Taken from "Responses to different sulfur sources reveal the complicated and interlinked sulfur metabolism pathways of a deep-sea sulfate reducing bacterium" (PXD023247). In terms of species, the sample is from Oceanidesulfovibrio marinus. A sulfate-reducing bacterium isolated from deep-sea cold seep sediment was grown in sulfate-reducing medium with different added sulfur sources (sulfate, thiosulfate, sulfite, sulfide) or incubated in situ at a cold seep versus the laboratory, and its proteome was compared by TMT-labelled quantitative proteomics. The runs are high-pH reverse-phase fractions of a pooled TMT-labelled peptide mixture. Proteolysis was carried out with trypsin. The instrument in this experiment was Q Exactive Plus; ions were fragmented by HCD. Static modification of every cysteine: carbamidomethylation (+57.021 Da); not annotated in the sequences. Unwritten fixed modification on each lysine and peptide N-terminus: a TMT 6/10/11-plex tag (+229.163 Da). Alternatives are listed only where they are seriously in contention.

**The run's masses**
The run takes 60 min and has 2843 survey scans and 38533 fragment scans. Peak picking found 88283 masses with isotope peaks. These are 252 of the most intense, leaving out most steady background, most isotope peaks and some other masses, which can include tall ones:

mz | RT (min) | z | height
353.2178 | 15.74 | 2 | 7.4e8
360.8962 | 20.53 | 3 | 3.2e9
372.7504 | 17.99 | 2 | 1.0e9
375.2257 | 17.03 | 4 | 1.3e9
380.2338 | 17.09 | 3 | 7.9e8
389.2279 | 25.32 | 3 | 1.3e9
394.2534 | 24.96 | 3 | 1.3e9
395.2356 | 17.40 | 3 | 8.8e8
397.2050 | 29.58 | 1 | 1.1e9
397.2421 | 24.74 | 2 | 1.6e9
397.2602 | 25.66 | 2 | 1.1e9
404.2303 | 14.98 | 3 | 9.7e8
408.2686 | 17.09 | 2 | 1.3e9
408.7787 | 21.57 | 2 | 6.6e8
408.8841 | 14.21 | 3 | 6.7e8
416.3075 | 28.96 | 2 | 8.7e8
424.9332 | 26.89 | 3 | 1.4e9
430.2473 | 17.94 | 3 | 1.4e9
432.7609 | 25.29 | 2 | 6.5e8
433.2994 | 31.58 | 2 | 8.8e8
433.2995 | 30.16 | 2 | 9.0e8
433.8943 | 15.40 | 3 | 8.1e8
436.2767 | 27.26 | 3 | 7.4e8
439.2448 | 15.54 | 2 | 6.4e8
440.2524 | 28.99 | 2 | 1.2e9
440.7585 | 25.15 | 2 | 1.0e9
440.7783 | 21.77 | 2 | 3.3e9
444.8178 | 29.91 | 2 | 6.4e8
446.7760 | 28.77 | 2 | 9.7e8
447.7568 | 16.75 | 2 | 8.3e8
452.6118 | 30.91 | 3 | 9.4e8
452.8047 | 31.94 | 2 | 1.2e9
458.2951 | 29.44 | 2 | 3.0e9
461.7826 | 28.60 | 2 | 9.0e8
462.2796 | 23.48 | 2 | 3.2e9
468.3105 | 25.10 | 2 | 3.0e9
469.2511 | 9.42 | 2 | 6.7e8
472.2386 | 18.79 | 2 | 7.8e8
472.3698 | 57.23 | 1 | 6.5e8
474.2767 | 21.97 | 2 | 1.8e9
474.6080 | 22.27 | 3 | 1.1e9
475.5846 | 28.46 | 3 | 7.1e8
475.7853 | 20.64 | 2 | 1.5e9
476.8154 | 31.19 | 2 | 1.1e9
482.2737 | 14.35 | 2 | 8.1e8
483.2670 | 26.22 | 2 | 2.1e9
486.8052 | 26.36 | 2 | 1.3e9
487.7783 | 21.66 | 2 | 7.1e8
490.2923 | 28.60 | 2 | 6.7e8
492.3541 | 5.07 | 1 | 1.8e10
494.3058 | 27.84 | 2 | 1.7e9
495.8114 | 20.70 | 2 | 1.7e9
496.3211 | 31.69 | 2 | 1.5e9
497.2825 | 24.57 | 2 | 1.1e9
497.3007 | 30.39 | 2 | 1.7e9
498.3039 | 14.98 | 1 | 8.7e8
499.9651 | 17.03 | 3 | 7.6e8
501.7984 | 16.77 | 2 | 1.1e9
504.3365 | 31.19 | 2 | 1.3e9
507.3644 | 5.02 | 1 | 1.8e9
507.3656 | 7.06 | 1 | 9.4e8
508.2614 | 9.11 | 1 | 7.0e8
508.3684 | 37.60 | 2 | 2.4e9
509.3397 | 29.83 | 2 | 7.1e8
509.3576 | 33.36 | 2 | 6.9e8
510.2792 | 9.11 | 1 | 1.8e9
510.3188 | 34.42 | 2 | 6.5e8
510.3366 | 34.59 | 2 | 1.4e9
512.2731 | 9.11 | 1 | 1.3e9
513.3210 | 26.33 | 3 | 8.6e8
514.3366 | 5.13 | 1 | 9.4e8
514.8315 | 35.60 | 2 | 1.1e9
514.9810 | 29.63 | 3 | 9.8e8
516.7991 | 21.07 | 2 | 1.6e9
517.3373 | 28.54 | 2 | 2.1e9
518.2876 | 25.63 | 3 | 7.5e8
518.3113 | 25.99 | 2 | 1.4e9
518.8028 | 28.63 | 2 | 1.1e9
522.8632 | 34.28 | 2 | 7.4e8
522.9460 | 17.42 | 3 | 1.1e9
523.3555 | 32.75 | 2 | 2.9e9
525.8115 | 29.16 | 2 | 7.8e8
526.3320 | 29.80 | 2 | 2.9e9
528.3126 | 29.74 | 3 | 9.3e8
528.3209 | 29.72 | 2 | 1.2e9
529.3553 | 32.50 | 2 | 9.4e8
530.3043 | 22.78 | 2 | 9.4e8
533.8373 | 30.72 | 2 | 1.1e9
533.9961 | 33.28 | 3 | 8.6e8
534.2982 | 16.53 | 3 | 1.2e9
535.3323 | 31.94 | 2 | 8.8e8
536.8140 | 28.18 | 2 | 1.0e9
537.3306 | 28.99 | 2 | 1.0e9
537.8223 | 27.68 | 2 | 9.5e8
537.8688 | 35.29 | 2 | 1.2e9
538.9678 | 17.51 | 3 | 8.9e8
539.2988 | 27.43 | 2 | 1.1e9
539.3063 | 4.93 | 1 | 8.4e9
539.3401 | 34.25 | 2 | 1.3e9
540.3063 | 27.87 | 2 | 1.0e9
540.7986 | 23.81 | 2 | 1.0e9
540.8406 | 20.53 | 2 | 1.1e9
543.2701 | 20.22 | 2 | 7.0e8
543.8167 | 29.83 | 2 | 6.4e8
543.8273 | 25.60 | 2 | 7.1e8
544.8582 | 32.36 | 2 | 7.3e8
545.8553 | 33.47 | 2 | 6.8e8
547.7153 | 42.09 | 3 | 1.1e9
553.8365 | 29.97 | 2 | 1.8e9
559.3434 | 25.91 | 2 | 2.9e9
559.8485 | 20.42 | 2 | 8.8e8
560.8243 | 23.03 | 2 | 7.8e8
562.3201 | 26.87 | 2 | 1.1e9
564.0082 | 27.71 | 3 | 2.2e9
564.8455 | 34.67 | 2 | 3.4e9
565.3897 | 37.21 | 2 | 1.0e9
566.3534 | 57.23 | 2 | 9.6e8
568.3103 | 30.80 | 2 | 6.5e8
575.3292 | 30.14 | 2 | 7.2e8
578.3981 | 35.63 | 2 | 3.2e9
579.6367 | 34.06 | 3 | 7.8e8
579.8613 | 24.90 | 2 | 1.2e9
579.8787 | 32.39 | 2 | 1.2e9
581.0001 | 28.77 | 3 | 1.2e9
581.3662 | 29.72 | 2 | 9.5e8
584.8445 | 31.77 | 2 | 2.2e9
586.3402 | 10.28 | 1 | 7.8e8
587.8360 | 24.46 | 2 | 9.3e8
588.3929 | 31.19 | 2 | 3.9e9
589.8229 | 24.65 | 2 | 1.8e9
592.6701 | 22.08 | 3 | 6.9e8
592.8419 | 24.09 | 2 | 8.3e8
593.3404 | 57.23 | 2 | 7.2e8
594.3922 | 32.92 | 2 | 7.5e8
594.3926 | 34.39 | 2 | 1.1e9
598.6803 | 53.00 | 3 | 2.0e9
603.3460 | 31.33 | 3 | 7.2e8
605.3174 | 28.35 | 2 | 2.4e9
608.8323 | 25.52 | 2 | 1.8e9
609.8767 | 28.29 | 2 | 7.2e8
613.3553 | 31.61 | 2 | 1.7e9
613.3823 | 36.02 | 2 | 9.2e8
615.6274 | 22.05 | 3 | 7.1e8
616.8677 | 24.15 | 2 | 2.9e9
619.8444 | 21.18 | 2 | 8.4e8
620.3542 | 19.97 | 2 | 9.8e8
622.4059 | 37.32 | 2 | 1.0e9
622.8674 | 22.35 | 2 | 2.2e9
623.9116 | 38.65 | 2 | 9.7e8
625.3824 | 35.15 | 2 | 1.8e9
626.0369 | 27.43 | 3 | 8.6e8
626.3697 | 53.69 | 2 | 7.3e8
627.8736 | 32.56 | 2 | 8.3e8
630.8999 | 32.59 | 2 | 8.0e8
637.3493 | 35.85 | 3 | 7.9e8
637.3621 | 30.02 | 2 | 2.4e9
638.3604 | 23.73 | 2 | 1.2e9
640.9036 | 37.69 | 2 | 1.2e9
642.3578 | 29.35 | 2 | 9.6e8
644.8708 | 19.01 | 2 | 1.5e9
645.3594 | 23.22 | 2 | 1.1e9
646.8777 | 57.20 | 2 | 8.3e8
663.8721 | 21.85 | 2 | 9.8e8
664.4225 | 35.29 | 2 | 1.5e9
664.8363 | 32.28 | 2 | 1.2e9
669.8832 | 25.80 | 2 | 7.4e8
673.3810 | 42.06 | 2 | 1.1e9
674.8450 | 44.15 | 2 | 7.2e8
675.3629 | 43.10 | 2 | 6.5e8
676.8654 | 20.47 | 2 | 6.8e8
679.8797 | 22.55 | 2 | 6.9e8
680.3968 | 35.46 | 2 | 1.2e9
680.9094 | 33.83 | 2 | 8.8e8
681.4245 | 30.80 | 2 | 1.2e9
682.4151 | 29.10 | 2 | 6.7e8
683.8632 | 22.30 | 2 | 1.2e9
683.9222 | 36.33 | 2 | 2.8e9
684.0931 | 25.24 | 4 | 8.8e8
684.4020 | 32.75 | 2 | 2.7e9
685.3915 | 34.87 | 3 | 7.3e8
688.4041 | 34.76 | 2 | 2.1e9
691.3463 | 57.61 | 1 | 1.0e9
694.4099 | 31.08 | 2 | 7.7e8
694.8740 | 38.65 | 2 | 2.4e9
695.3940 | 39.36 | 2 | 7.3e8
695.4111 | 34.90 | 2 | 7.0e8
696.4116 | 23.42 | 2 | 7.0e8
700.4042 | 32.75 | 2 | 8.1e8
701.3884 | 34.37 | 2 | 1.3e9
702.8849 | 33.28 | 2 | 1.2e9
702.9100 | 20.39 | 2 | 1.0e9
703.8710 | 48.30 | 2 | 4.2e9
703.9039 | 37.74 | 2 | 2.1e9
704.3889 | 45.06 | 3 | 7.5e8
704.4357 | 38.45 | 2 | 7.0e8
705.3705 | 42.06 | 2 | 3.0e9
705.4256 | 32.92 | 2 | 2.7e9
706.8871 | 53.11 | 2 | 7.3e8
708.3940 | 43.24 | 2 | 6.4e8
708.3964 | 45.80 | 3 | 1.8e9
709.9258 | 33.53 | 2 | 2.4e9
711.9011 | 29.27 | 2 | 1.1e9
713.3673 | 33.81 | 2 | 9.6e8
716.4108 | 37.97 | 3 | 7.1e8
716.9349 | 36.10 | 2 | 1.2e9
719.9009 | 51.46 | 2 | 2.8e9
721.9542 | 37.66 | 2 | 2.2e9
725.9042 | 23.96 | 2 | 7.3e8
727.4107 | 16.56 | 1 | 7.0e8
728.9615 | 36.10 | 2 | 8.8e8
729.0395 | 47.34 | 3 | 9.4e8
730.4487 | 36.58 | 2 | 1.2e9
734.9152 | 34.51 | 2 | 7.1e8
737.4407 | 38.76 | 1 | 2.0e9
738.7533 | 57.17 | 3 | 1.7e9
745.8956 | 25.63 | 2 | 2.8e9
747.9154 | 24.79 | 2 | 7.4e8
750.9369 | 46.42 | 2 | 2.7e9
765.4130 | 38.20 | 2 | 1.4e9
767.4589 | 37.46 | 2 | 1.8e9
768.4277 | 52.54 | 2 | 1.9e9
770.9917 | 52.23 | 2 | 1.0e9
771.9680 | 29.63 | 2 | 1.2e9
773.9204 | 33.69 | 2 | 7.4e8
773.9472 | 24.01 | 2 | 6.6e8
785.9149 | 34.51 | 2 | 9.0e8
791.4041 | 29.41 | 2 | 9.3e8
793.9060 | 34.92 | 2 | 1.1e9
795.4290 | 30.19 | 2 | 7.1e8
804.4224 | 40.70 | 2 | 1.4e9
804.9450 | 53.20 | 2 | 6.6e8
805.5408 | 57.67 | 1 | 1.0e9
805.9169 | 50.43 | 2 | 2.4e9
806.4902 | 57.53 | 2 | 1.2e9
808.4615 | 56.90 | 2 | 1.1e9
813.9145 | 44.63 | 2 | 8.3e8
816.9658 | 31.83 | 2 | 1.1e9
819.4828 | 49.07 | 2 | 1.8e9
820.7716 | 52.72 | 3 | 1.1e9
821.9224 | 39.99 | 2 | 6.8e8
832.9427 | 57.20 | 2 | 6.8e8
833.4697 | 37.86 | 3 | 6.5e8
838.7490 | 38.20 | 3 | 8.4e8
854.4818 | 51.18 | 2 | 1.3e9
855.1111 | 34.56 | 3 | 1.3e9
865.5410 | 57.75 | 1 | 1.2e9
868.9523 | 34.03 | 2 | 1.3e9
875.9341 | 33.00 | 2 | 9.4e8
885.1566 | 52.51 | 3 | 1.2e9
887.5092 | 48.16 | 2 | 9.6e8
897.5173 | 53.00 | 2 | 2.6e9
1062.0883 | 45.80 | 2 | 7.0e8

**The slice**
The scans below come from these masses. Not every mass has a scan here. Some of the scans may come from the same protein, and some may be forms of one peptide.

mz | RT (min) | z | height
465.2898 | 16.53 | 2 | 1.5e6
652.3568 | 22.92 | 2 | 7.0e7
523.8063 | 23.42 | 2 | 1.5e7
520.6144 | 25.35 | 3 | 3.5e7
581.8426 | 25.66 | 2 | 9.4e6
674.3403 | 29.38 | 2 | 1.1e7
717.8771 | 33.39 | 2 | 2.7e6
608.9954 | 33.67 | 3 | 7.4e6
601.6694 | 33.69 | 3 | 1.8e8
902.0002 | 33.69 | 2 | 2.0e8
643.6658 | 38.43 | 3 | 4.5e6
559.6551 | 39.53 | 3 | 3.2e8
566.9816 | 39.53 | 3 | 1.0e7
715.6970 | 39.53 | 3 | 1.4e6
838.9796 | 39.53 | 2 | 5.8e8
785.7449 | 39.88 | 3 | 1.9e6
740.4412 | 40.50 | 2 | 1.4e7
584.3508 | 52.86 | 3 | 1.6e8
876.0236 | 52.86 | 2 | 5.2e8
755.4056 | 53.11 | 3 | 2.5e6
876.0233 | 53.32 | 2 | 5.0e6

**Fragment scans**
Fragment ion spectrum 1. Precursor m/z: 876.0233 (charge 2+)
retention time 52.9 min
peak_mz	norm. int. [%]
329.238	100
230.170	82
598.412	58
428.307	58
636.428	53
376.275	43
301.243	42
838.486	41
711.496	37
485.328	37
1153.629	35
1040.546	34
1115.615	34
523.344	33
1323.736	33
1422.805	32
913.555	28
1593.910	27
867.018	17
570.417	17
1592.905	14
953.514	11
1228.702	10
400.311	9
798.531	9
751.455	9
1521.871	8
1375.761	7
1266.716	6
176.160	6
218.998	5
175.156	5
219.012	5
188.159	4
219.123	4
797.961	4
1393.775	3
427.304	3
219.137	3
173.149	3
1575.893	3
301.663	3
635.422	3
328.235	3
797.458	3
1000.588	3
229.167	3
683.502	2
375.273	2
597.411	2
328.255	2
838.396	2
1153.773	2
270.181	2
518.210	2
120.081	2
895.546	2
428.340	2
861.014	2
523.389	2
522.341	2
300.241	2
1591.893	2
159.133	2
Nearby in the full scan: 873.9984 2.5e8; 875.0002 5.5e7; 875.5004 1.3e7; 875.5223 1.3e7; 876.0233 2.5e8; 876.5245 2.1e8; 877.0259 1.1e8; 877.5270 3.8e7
Suggested sequence: VVGIISDSDIFK - almost certain, 99%
Protein: CBS domain-containing protein (DQK91_10005, A0A6P1ZHV5)
Explained peaks:
376.28: y1
523.34: y2
636.43: y3
751.46: y4
838.49: y5
953.51: y6
1040.55: y7
1153.63: y8
1266.72: y9
1323.74: y10
1422.81: y11
329.24: b1
428.31: b2
485.33: b3
598.41: b4
711.50: b5
798.53: b6
913.56: b7
1000.59: b8
1115.62: b9
1228.70: b10
1375.76: b11
895.55: b7-H2O
301.24: a1
400.31: a2
570.42: a4
683.50: a5
867.02: precursor-H2O++
270.18: int VGI
120.08: immonium F
230.17: intact tag

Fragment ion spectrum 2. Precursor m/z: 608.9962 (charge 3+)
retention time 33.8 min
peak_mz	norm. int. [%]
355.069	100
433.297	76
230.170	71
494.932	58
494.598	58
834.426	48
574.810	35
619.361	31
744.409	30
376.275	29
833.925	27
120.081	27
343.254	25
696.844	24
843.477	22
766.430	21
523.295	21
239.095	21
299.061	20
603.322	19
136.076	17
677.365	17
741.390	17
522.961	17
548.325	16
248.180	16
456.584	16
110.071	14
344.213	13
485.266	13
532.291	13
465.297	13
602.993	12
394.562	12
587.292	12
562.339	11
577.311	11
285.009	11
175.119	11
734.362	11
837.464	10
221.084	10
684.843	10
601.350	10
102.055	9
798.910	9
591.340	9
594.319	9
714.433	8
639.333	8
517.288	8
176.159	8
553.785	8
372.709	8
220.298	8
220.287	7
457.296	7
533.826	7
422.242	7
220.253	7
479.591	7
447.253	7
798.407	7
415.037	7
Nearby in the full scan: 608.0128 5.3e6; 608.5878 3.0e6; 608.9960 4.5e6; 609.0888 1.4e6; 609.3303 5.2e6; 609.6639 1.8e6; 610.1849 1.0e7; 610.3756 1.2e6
Suggested sequence: NIGSLPVTDEDGK + a sodium ion in place of a proton (+21.982 Da) (site open) - highly likely, 90%
Protein: CBS domain-containing protein (DQK91_10005, A0A6P1ZHV5)
Explained peaks:
376.28: y1
433.30: y2
548.33: y3
677.37: y4
684.84: y11++
741.39: y12++
344.21: b1
457.30: b2
601.35: b4
714.43: b5
602.99: precursor-H2O+++
603.32: precursor-NH3+++
102.06: immonium E
230.17: intact tag

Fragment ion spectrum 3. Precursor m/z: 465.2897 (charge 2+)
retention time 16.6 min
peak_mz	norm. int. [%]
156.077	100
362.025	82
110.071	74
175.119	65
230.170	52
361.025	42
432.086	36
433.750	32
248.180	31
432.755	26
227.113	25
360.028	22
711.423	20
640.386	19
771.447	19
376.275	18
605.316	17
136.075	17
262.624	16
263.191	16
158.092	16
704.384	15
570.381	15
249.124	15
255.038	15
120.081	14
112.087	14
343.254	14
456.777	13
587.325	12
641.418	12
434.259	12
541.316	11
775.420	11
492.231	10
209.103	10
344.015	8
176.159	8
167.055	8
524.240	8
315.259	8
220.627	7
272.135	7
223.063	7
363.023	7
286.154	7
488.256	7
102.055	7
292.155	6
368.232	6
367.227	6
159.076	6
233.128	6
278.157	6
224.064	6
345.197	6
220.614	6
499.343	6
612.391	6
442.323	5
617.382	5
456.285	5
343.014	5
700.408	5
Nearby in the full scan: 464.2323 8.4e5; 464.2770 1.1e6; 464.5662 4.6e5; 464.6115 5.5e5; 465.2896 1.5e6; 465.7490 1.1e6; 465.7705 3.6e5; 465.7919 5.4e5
Suggested sequence: LVGAANR - almost certain, 99%
Protein: DUF2325 domain-containing protein (E8L03_12655, A0ABX6NGH6)
Explained peaks:
175.12: y1
488.26: y5
587.33: y6
343.25: b1
442.32: b2
499.34: b3
570.38: b4
641.42: b5
158.09: y1-NH3
272.14: y2-NH3
315.26: a1
456.29: precursor-H2O++
456.78: precursor-NH3++
112.09: immonium R-NH3
230.17: intact tag

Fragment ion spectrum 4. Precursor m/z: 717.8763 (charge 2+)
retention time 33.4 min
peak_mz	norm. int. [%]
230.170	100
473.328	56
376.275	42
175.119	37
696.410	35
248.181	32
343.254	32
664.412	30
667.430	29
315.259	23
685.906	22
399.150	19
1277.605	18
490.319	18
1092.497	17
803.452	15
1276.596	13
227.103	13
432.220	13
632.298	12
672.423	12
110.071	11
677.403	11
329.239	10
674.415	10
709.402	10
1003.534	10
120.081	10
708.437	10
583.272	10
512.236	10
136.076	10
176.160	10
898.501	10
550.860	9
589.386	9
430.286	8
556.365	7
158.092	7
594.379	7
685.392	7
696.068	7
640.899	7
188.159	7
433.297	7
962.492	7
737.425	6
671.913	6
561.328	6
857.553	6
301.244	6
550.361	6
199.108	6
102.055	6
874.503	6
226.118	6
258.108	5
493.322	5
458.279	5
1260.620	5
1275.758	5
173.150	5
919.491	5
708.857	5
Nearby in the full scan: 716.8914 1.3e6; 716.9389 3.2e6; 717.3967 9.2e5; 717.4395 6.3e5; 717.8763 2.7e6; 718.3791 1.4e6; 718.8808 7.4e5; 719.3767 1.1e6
Suggested sequence: LSMLEAEQER - almost certain, 99%
Protein: DUF2325 domain-containing protein (E8L03_12655, A0ABX6NGH6)
Explained peaks:
175.12: y1
432.22: y3
632.30: y5
1092.50: y9
343.25: b1
430.29: b2
561.33: b3
674.42: b4
803.45: b5
1003.53: b7
158.09: y1-NH3
315.26: a1
102.06: immonium E
230.17: intact tag

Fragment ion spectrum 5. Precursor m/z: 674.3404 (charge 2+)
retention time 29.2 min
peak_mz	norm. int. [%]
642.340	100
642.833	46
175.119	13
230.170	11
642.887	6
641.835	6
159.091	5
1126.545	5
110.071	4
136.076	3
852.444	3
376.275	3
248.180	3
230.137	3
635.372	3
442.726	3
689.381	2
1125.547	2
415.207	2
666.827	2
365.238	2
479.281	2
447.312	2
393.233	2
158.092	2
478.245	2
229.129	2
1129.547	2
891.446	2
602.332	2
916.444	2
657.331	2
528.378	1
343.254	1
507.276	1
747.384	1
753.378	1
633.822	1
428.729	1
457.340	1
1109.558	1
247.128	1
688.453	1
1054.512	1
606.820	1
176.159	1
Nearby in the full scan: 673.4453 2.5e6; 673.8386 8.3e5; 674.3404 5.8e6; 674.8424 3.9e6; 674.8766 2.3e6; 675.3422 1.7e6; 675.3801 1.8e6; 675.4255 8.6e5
Suggested sequence: YNM(ox)VYWAR - highly likely, 90%
Protein: CBS domain-containing protein (DQK91_10005, A0A6P1ZHV5)
Explained peaks:
175.12: y1
393.23: b1
507.28: b2
753.38: b4
916.44: b5
158.09: y1-NH3
229.13: y2-NH3
415.21: y3-NH3
891.45: y7-CH4SO
689.38: b4-CH4SO
852.44: b5-CH4SO
1109.56: b7-CH4SO
365.24: a1
479.28: a2
642.34: precursor-CH4SO++
136.08: immonium Y
159.09: immonium W
230.17: intact tag

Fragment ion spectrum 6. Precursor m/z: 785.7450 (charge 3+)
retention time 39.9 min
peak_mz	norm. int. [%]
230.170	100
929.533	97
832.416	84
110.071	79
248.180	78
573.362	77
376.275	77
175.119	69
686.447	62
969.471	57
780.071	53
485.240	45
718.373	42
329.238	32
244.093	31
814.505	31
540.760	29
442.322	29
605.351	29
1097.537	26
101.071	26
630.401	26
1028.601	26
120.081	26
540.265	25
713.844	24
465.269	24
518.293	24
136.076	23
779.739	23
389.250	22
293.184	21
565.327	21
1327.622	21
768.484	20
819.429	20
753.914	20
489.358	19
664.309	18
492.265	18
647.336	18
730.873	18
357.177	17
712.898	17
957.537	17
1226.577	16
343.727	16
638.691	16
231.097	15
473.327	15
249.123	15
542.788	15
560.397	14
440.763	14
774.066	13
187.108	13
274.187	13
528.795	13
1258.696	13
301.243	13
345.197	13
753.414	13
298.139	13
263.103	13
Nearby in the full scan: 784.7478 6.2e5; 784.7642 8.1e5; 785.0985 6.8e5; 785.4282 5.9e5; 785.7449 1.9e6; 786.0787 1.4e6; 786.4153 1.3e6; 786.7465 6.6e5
Suggested sequence: VLMLQDVTEQHNAEETIR - almost certain, 99%
Protein: Diguanylate cyclase (E8L03_03455, A0ABX6NE13)
Explained peaks:
175.12: y1
389.25: y3
518.29: y4
647.34: y5
718.37: y6
832.42: y7
969.47: y8
485.24: y8++
1097.54: y9
1226.58: y10
1327.62: y11
664.31: y11++
713.84: y12++
329.24: b1
442.32: b2
573.36: b3
686.45: b4
814.51: b5
929.53: b6
1028.60: b7
1258.70: b9
819.43: b12++
540.27: y9-H2O++
540.76: y9-NH3++
301.24: a1
779.74: precursor-H2O+++
780.07: precursor-NH3+++
231.10: int TE
244.09: int QD
357.18: int LQD
101.07: immonium Q
110.07: immonium H
230.17: intact tag

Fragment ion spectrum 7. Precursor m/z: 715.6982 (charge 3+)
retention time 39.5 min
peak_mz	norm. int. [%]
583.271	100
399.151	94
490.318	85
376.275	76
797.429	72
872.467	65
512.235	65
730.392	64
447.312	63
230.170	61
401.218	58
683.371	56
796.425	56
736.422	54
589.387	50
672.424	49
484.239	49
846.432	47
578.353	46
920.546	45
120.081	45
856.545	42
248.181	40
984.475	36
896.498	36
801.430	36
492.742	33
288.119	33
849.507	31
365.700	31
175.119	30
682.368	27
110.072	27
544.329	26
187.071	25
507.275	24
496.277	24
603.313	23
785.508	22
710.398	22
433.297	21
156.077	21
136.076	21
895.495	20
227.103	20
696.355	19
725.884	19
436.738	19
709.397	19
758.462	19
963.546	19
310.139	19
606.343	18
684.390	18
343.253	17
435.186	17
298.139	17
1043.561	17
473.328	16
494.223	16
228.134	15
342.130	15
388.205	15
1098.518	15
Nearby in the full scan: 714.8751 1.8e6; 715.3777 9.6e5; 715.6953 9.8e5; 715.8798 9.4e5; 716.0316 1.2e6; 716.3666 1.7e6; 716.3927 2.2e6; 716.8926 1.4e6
Suggested sequence: YGGVQMGFDLPTESGSLR with an M+2 precursor - about even, 45% / none of these - about even, 55%
Protein: CBS domain-containing protein (DQK91_10005, A0A6P1ZHV5), if the peptide is right
Explained peaks:
175.12: y1
846.43: y8
507.28: b3
606.34: b4
578.35: a4
120.08: immonium F
136.08: immonium Y
230.17: intact tag

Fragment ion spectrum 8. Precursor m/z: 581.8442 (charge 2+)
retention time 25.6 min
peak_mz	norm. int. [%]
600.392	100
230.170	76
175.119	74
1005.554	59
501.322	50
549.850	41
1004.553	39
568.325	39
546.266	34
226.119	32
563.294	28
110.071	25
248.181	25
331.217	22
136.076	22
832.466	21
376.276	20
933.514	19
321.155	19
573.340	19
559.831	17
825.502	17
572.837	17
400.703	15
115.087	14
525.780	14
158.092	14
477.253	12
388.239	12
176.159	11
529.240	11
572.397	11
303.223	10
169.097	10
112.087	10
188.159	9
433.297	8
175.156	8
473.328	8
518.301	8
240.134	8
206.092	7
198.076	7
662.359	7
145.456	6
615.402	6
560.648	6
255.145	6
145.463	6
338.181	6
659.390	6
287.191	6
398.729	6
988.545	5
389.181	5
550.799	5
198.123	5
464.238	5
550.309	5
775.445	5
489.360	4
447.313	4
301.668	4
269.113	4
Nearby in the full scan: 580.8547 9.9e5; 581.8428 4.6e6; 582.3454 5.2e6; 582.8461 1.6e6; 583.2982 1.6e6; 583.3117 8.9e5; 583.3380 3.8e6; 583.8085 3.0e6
Suggested sequence: TGLVPQYR - almost certain, 99%
Protein: DUF2325 domain-containing protein (E8L03_12655, A0ABX6NGH6)
Explained peaks:
175.12: y1
338.18: y2
563.29: y4
662.36: y5
775.45: y6
832.47: y7
331.22: b1
388.24: b2
501.32: b3
600.39: b4
825.50: b6
158.09: y1-NH3
321.16: y2-NH3
546.27: y4-NH3
303.22: a1
473.33: a3
572.40: a4
572.84: precursor-H2O++
198.12: int PQ-CO
226.12: int PQ
389.18: int PQY
112.09: immonium R-NH3
136.08: immonium Y
230.17: intact tag
573.34: precursor-H2O++ isotope

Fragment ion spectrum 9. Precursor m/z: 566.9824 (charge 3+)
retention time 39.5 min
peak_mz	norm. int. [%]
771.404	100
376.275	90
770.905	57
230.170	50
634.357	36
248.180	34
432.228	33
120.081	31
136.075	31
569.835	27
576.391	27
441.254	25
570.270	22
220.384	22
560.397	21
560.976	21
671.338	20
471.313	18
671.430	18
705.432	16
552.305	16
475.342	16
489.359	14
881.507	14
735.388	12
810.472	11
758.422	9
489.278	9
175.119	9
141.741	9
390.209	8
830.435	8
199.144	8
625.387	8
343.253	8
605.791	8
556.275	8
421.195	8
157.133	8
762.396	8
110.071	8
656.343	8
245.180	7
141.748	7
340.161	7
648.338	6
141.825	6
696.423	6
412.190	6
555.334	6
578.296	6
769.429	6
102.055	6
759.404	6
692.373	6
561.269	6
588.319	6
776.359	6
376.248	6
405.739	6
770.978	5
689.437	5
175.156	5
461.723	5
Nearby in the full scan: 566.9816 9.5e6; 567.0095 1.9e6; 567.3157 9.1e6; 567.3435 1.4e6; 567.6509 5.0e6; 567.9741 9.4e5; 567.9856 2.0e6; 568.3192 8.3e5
Suggested sequence: SDENTIVEALK with a sodium ion in place of a proton (+21.982 Da) (unlocalised) - highly likely, 90%
Protein: CBS domain-containing protein (DQK91_10005, A0A6P1ZHV5)
Explained peaks:
376.28: y1
489.36: y2
245.18: y2++
560.40: y3
569.84: y8++
634.36: y9++
432.23: b2
561.27: b3
776.36: b5
560.98: precursor-H2O+++
102.06: immonium E
230.17: intact tag

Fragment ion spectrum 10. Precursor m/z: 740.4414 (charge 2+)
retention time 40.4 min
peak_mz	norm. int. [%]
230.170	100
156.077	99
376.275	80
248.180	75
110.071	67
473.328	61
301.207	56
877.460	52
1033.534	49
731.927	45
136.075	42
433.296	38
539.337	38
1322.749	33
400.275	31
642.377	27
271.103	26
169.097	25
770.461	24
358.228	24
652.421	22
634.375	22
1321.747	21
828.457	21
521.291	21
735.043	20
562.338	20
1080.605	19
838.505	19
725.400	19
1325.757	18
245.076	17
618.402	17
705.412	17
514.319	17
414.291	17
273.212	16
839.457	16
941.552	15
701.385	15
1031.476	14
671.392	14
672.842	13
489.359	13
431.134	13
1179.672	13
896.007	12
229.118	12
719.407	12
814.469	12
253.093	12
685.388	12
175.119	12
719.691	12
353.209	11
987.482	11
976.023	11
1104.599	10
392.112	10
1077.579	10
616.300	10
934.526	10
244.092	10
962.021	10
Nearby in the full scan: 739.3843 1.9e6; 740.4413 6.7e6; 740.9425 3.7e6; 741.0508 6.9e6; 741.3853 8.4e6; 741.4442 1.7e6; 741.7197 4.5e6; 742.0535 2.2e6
Suggested sequence: AVNQWLYK - almost certain, 99%
Protein: Amino acid ABC transporter permease (DQK91_12580, A0A6P1ZF01)
Explained peaks:
376.28: y1
539.34: y2
652.42: y3
838.51: y4
1080.61: y6
1179.67: y7
301.21: b1
400.28: b2
514.32: b3
642.38: b4
828.46: b5
941.55: b6
1104.60: b7
273.21: a1
731.93: precursor-NH3++
136.08: immonium Y
230.17: intact tag

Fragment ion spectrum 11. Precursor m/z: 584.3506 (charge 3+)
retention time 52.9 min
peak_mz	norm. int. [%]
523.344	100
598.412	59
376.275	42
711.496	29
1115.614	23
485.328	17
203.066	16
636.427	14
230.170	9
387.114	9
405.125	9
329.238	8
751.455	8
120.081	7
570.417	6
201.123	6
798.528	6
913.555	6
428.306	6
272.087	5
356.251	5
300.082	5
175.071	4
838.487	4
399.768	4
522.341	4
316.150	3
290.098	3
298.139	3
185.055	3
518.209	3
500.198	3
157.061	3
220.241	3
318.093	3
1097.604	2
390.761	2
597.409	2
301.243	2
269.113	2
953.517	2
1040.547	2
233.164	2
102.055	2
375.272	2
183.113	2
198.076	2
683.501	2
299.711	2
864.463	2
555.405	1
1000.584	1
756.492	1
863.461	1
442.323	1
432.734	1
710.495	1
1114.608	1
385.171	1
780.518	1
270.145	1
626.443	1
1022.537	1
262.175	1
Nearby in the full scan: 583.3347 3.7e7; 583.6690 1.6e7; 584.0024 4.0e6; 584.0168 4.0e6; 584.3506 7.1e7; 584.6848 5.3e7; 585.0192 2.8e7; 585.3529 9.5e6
The same neutral mass as scan 1, in a different charge state and at about the same time. The peaks in common include scan 1's b9, y1, y2, y3, y4, y5, y6 and y7.
Suggested sequence: VVGIISDSDIFK - almost certain, 99%
Protein: CBS domain-containing protein (DQK91_10005, A0A6P1ZHV5)
Explained peaks:
376.28: y1
523.34: y2
262.18: y2++
636.43: y3
751.46: y4
838.49: y5
953.52: y6
1040.55: y7
329.24: b1
428.31: b2
485.33: b3
598.41: b4
711.50: b5
798.53: b6
913.56: b7
1000.58: b8
1115.61: b9
1022.54: y7-H2O
780.52: b6-H2O
1097.60: b9-H2O
301.24: a1
570.42: a4
683.50: a5
175.07: int SD-CO
183.11: int IS-H2O
185.06: int SD-H2O
201.12: int IS
203.07: int SD
272.09: int SDS-H2O
290.10: int SDS
298.14: int ISD-H2O
300.08: int DSD-H2O
316.15: int ISD
318.09: int DSD
405.13: int SDSD
120.08: immonium F
230.17: intact tag

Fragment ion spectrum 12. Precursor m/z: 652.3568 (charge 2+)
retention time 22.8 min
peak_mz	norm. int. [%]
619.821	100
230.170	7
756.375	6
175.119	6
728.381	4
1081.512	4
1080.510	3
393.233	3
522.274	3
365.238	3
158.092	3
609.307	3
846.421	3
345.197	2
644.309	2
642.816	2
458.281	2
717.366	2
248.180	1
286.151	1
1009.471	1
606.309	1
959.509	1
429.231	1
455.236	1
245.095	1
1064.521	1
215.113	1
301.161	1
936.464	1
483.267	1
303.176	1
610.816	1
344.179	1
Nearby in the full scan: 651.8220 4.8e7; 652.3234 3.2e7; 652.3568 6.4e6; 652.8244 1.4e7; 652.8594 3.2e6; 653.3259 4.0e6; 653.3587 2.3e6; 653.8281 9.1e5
Suggested sequence: DLPTESGSLR - about even, 60% / none of these - about even, 40%
Protein: CBS domain-containing protein (DQK91_10005, A0A6P1ZHV5), if the peptide is right
Explained peaks:
175.12: y1
959.51: y9
345.20: b1
458.28: b2
158.09: y1-NH3
230.17: intact tag

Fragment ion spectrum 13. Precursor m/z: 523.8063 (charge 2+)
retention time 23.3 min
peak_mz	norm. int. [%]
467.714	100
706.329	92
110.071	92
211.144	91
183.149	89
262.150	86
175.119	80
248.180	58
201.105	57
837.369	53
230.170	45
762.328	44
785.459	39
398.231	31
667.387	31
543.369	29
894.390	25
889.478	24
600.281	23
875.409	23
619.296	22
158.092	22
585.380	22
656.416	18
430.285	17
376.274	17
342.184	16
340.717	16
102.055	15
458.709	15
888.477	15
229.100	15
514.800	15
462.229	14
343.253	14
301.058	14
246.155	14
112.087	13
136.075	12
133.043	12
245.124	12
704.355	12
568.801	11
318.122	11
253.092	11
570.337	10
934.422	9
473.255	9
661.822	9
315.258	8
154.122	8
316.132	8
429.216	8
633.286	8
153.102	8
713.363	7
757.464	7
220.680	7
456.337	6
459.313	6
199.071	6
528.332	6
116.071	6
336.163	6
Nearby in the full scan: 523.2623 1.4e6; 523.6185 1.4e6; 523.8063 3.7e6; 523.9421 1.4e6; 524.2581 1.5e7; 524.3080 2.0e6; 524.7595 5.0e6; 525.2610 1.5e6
Suggested sequence: LLEAESR - almost certain, 99%
Protein: DUF2325 domain-containing protein (E8L03_12655, A0ABX6NGH6)
Explained peaks:
175.12: y1
262.15: y2
462.23: y4
704.36: y6
343.25: b1
456.34: b2
585.38: b3
656.42: b4
785.46: b5
158.09: y1-NH3
245.12: y2-NH3
315.26: a1
757.46: a5
514.80: precursor-H2O++
102.06: immonium E
112.09: immonium R-NH3
230.17: intact tag

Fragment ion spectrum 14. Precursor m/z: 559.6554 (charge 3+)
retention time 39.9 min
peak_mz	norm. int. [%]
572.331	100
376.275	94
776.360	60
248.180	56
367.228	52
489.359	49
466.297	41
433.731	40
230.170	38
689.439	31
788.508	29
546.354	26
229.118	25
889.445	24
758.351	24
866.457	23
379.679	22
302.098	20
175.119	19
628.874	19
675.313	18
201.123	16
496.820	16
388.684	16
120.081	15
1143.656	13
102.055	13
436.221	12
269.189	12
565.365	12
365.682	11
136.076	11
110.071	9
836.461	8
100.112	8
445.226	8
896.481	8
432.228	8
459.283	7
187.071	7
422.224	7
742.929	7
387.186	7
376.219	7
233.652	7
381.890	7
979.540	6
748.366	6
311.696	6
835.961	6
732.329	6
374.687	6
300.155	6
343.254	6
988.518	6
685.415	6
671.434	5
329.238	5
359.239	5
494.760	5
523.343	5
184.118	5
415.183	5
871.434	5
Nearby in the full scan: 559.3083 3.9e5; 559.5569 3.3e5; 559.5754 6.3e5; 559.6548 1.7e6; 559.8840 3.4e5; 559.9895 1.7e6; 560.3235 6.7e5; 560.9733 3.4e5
Against scan 9, this peptide measures about 21.98 Da lighter. Recurring here: that scan's b2, b5, y1 and y2.
Suggested sequence: SDENTIVEALK - almost certain, 99%
Protein: CBS domain-containing protein (DQK91_10005, A0A6P1ZHV5)
Explained peaks:
376.28: y1
489.36: y2
689.44: y4
788.51: y5
432.23: b2
675.31: b4
776.36: b5
889.45: b6
988.52: b7
671.43: y4-H2O
758.35: b5-H2O
871.43: b6-H2O
748.37: a5
300.16: int VEA
102.06: immonium E
230.17: intact tag

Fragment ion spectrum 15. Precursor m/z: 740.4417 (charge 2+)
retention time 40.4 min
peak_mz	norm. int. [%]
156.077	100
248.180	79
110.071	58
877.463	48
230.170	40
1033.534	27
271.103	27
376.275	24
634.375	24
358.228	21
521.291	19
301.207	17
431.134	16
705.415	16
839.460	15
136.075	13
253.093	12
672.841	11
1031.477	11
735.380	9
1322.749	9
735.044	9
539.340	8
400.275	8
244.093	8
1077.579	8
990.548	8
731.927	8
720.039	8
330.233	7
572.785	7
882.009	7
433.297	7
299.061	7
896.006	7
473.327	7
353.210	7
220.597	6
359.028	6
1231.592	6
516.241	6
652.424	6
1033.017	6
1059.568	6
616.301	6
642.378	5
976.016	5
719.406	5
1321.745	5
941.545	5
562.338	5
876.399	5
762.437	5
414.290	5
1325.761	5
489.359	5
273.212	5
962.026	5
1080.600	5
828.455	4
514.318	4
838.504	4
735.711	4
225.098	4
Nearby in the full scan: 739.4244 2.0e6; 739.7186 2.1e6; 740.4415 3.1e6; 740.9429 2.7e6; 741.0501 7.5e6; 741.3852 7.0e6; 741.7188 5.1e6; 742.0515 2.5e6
The same precursor as scan 10 and at about the same time. Shared peaks include that scan's b4, b5, b6, y1, y2, y3, y4 and y6.
Suggested sequence: AVNQWLYK - highly likely, 90%
Protein: Amino acid ABC transporter permease (DQK91_12580, A0A6P1ZF01)
Explained peaks:
376.28: y1
539.34: y2
652.42: y3
838.50: y4
1080.60: y6
301.21: b1
400.28: b2
514.32: b3
642.38: b4
828.46: b5
941.55: b6
273.21: a1
731.93: precursor-NH3++
136.08: immonium Y
230.17: intact tag

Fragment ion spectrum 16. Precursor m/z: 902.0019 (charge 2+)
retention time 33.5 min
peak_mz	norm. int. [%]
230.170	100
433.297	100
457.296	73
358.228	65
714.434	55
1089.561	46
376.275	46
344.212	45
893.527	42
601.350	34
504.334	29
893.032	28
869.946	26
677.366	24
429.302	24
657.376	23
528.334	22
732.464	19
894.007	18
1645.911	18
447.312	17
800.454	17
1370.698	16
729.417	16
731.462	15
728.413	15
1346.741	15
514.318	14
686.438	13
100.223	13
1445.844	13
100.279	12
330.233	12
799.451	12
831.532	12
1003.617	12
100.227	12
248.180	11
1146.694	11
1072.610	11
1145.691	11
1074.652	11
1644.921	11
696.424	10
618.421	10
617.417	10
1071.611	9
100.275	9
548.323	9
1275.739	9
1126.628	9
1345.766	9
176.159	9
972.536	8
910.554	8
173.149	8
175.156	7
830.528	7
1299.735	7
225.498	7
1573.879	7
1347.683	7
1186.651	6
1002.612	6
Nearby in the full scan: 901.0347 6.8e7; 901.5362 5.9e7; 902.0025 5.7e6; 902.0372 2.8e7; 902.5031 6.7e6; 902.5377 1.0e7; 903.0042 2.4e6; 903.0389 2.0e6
Relative to scan 2, this peptide measures about 21.98 Da lighter. Shared peaks include that scan's b1, b2, b4, b5, y1, y2, y3 and y4.
Suggested sequence: NIGSLPVTDEDGK - almost certain, 99%
Protein: CBS domain-containing protein (DQK91_10005, A0A6P1ZHV5)
Explained peaks:
376.28: y1
433.30: y2
548.32: y3
677.37: y4
1089.56: y8
344.21: b1
457.30: b2
514.32: b3
601.35: b4
714.43: b5
910.55: b7
1126.63: b9
1370.70: b11
696.42: b5-H2O
893.53: b7-NH3
429.30: a2
686.44: a5
230.17: intact tag
Looks chimeric with: QVAEAATAVNLGAK/2 at m/z 901.03, with y2 447.31, y3 504.33, b3 528.33, y4 617.42, b4 657.38, b5 728.41, y5 731.46, b6 799.45, y6 830.53, y8 1002.61

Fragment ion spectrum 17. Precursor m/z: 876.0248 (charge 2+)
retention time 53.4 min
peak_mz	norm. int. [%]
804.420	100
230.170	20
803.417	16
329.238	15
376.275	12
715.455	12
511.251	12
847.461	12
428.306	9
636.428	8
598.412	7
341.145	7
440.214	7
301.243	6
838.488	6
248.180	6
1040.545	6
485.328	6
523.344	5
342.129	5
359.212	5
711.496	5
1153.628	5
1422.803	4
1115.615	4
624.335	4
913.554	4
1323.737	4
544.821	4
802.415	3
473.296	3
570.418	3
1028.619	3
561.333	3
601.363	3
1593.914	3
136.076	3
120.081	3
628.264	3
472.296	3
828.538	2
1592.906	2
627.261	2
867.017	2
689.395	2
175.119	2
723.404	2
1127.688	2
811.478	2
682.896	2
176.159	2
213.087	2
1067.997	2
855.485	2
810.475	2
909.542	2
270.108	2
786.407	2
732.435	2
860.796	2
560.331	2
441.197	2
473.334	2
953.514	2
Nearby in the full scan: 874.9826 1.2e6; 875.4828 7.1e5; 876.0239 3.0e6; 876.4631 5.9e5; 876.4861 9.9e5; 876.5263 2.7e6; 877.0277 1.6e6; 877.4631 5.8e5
Same precursor as scan 1. The peaks in common include that scan's y2, y3, y5, y6, y7, y8, y10 and y11.
Suggested sequence: VVGIISDSDIFK - almost certain, 99%
Protein: CBS domain-containing protein (DQK91_10005, A0A6P1ZHV5)
Explained peaks:
376.28: y1
523.34: y2
636.43: y3
838.49: y5
953.51: y6
1040.55: y7
1153.63: y8
1323.74: y10
1422.80: y11
329.24: b1
428.31: b2
485.33: b3
598.41: b4
711.50: b5
913.55: b7
1115.62: b9
301.24: a1
570.42: a4
867.02: precursor-H2O++
120.08: immonium F
230.17: intact tag

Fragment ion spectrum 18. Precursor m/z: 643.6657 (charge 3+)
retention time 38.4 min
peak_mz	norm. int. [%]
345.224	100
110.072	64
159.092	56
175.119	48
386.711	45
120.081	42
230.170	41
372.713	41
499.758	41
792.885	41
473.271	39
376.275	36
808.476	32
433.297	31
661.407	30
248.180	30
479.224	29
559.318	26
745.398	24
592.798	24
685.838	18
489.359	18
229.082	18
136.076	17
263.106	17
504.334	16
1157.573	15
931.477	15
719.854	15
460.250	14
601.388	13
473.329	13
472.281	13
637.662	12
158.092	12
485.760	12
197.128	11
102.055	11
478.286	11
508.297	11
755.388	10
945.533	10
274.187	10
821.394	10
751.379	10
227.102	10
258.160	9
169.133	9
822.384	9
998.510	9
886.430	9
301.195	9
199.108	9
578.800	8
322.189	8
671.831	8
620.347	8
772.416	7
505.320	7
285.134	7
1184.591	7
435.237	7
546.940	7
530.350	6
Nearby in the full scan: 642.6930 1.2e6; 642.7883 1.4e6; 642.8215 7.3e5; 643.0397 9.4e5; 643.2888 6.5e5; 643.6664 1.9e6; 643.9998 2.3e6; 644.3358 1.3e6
Suggested sequence: REQEPEWWVDGLR - almost certain, 99%
Protein: Xylulose kinase (xylB, A0ABX6NFZ9)
Explained peaks:
175.12: y1
345.22: y3
460.25: y4
559.32: y5
745.40: y6
931.48: y7
1157.57: y9
258.16: b2++
322.19: b3++
772.42: b4
386.71: b4++
435.24: b5++
998.51: b6
499.76: b6++
1184.59: b7
592.80: b7++
685.84: b8++
792.89: b10++
821.39: b11++
158.09: y1-NH3
755.39: b4-NH3
637.66: precursor-H2O+++
199.11: int EP-CO
227.10: int EP
102.06: immonium E
159.09: immonium W
230.17: intact tag

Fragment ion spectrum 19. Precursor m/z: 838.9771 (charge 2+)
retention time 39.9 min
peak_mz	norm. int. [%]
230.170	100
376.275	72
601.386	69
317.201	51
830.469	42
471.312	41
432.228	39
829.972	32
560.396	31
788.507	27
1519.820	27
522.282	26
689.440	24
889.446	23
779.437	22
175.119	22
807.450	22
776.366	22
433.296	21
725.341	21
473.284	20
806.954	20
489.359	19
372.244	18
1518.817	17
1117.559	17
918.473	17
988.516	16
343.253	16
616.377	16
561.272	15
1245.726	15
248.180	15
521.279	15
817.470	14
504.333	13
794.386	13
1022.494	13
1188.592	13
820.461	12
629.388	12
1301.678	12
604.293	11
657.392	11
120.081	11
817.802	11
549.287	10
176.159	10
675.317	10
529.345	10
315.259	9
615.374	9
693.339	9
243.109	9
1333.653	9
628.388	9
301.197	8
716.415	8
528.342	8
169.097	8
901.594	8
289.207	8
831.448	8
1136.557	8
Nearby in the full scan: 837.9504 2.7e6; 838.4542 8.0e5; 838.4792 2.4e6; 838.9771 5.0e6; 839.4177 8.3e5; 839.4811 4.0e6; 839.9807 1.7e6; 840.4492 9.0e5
Same neutral mass as scan 14, in a different charge state and at about the same time. Recurring here: scan 14's b4, b5, b6, b7, y1, y2, y4 and y5.
Suggested sequence: SDENTIVEALK - almost certain, 99%
Protein: CBS domain-containing protein (DQK91_10005, A0A6P1ZHV5)
Explained peaks:
376.28: y1
489.36: y2
560.40: y3
689.44: y4
788.51: y5
901.59: y6
1245.73: y9
317.20: b1
432.23: b2
561.27: b3
675.32: b4
776.37: b5
889.45: b6
988.52: b7
1117.56: b8
1188.59: b9
1301.68: b10
289.21: a1
829.97: precursor-H2O++
830.47: precursor-NH3++
230.17: intact tag

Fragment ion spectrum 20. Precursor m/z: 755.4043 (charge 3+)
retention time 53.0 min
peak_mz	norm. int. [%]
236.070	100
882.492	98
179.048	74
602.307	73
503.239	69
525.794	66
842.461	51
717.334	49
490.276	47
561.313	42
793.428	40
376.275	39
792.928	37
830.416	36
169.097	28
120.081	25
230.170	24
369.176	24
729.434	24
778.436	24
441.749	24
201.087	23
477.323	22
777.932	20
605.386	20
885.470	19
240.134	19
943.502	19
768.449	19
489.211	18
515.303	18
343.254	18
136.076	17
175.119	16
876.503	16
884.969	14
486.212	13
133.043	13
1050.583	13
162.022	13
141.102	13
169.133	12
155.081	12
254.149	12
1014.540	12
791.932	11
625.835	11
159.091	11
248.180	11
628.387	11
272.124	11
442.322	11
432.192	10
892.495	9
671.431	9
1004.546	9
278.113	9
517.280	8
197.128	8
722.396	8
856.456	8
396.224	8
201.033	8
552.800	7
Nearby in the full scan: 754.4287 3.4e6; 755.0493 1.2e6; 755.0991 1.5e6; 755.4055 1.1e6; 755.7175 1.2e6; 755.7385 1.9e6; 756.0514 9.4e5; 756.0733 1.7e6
Suggested sequence: IVYYNPAAEAILDVPACR - almost certain, 99%
Protein: Diguanylate cyclase (E8L03_03455, A0ABX6NE13)
Explained peaks:
175.12: y1
503.24: y4
602.31: y5
717.33: y6
830.42: y7
943.50: y8
1014.54: y9
343.25: b1
442.32: b2
605.39: b3
768.45: b4
882.49: b5
1050.58: b7
486.21: y4-NH3
240.13: int PAA
272.12: int AAE
369.18: int PAAE
133.04: immonium C(cam)
136.08: immonium Y
230.17: intact tag

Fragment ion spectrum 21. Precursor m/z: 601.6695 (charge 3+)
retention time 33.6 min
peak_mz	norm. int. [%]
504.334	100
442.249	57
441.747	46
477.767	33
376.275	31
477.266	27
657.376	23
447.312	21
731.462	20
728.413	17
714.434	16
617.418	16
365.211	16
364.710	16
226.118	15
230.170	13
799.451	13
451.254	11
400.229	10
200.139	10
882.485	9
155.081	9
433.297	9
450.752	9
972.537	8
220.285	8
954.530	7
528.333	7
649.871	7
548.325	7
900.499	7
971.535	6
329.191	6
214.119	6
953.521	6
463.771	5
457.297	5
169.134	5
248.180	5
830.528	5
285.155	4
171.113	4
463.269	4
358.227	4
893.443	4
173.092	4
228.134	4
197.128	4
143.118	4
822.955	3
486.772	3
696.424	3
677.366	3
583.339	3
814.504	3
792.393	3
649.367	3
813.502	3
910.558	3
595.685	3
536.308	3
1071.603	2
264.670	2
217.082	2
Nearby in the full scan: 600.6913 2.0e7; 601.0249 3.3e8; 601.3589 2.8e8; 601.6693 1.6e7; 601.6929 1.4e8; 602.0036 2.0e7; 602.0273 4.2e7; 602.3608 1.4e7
Same neutral mass as scan 16, in a different charge state and at about the same time. The peaks in common include scan 16's b2, b5, b7, y1, y2, y3 and y4.
Suggested sequence: NIGSLPVTDEDGK - highly likely, 90%
Protein: CBS domain-containing protein (DQK91_10005, A0A6P1ZHV5)
Explained peaks:
376.28: y1
433.30: y2
548.33: y3
677.37: y4
792.39: y5
893.44: y6
457.30: b2
714.43: b5
910.56: b7
583.34: b4-H2O
696.42: b5-H2O
230.17: intact tag
Looks chimeric with: QVAEAATAVNLGAK/3 at m/z 601.03, with y2 447.31, y3 504.33, b3 528.33, y4 617.42, b4 657.38, b5 728.41, y5 731.46, b6 799.45, y6 830.53, b7 900.50, b8 971.54

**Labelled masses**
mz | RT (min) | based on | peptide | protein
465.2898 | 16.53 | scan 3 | LVGAANR | DUF2325 domain-containing protein (A0ABX6NGH6)
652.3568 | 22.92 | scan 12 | DLPTESGSLR (uncertain) | CBS domain-containing protein (A0A6P1ZHV5), if the peptide is right
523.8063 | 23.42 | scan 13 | LLEAESR | DUF2325 domain-containing protein (A0ABX6NGH6)
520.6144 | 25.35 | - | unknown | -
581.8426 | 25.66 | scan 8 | TGLVPQYR | DUF2325 domain-containing protein (A0ABX6NGH6)
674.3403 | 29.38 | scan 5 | YNM(ox)VYWAR | CBS domain-containing protein (A0A6P1ZHV5)
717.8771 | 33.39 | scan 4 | LSMLEAEQER | DUF2325 domain-containing protein (A0ABX6NGH6)
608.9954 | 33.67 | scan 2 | NIGSLPVTDEDGK + a sodium ion in place of a proton (+21.982 Da) (site open) | CBS domain-containing protein (A0A6P1ZHV5)
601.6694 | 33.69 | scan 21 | NIGSLPVTDEDGK | CBS domain-containing protein (A0A6P1ZHV5)
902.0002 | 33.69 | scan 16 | NIGSLPVTDEDGK | CBS domain-containing protein (A0A6P1ZHV5)
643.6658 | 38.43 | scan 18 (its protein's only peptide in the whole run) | REQEPEWWVDGLR | xylB (rests on one peptide)
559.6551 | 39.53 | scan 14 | SDENTIVEALK | CBS domain-containing protein (A0A6P1ZHV5)
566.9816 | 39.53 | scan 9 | SDENTIVEALK and a sodium ion in place of a proton (+21.982 Da), position not fixed by the fragments | CBS domain-containing protein (A0A6P1ZHV5)
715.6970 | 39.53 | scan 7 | YGGVQMGFDLPTESGSLR with an M+2 precursor (only a guess) | CBS domain-containing protein (A0A6P1ZHV5), if the peptide is right
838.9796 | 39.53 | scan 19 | SDENTIVEALK | CBS domain-containing protein (A0A6P1ZHV5)
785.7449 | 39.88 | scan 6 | VLMLQDVTEQHNAEETIR | Diguanylate cyclase (A0ABX6NE13)
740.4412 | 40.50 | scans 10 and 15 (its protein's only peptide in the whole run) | AVNQWLYK | Amino acid ABC transporter permease (A0A6P1ZF01) (rests on one peptide)
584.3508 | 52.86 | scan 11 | VVGIISDSDIFK | CBS domain-containing protein (A0A6P1ZHV5)
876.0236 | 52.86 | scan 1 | VVGIISDSDIFK | CBS domain-containing protein (A0A6P1ZHV5)
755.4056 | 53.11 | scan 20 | IVYYNPAAEAILDVPACR | Diguanylate cyclase (A0ABX6NE13)
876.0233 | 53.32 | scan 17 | VVGIISDSDIFK | CBS domain-containing protein (A0A6P1ZHV5)

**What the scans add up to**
- Scans 1, 2, 5, 9, 11, 14, 16, 17, 19 and 21: 4 peptides of CBS domain-containing protein (DQK91_10005, A0A6P1ZHV5). These scans cover residues 106-130, 197-207 and 210-217 of its 224 residues. Scans 7 and 12 may belong here too.
- Scans 3, 4, 8 and 13: 4 peptides of DUF2325 domain-containing protein (E8L03_12655, A0ABX6NGH6). These scans cover residues 145-151, 157-166, 248-254 and 315-322 of its 423 residues.
- Scans 6 and 20: 2 peptides of Diguanylate cyclase (E8L03_03455, A0ABX6NE13). These scans cover residues 308-325 and 392-409 of its 578 residues.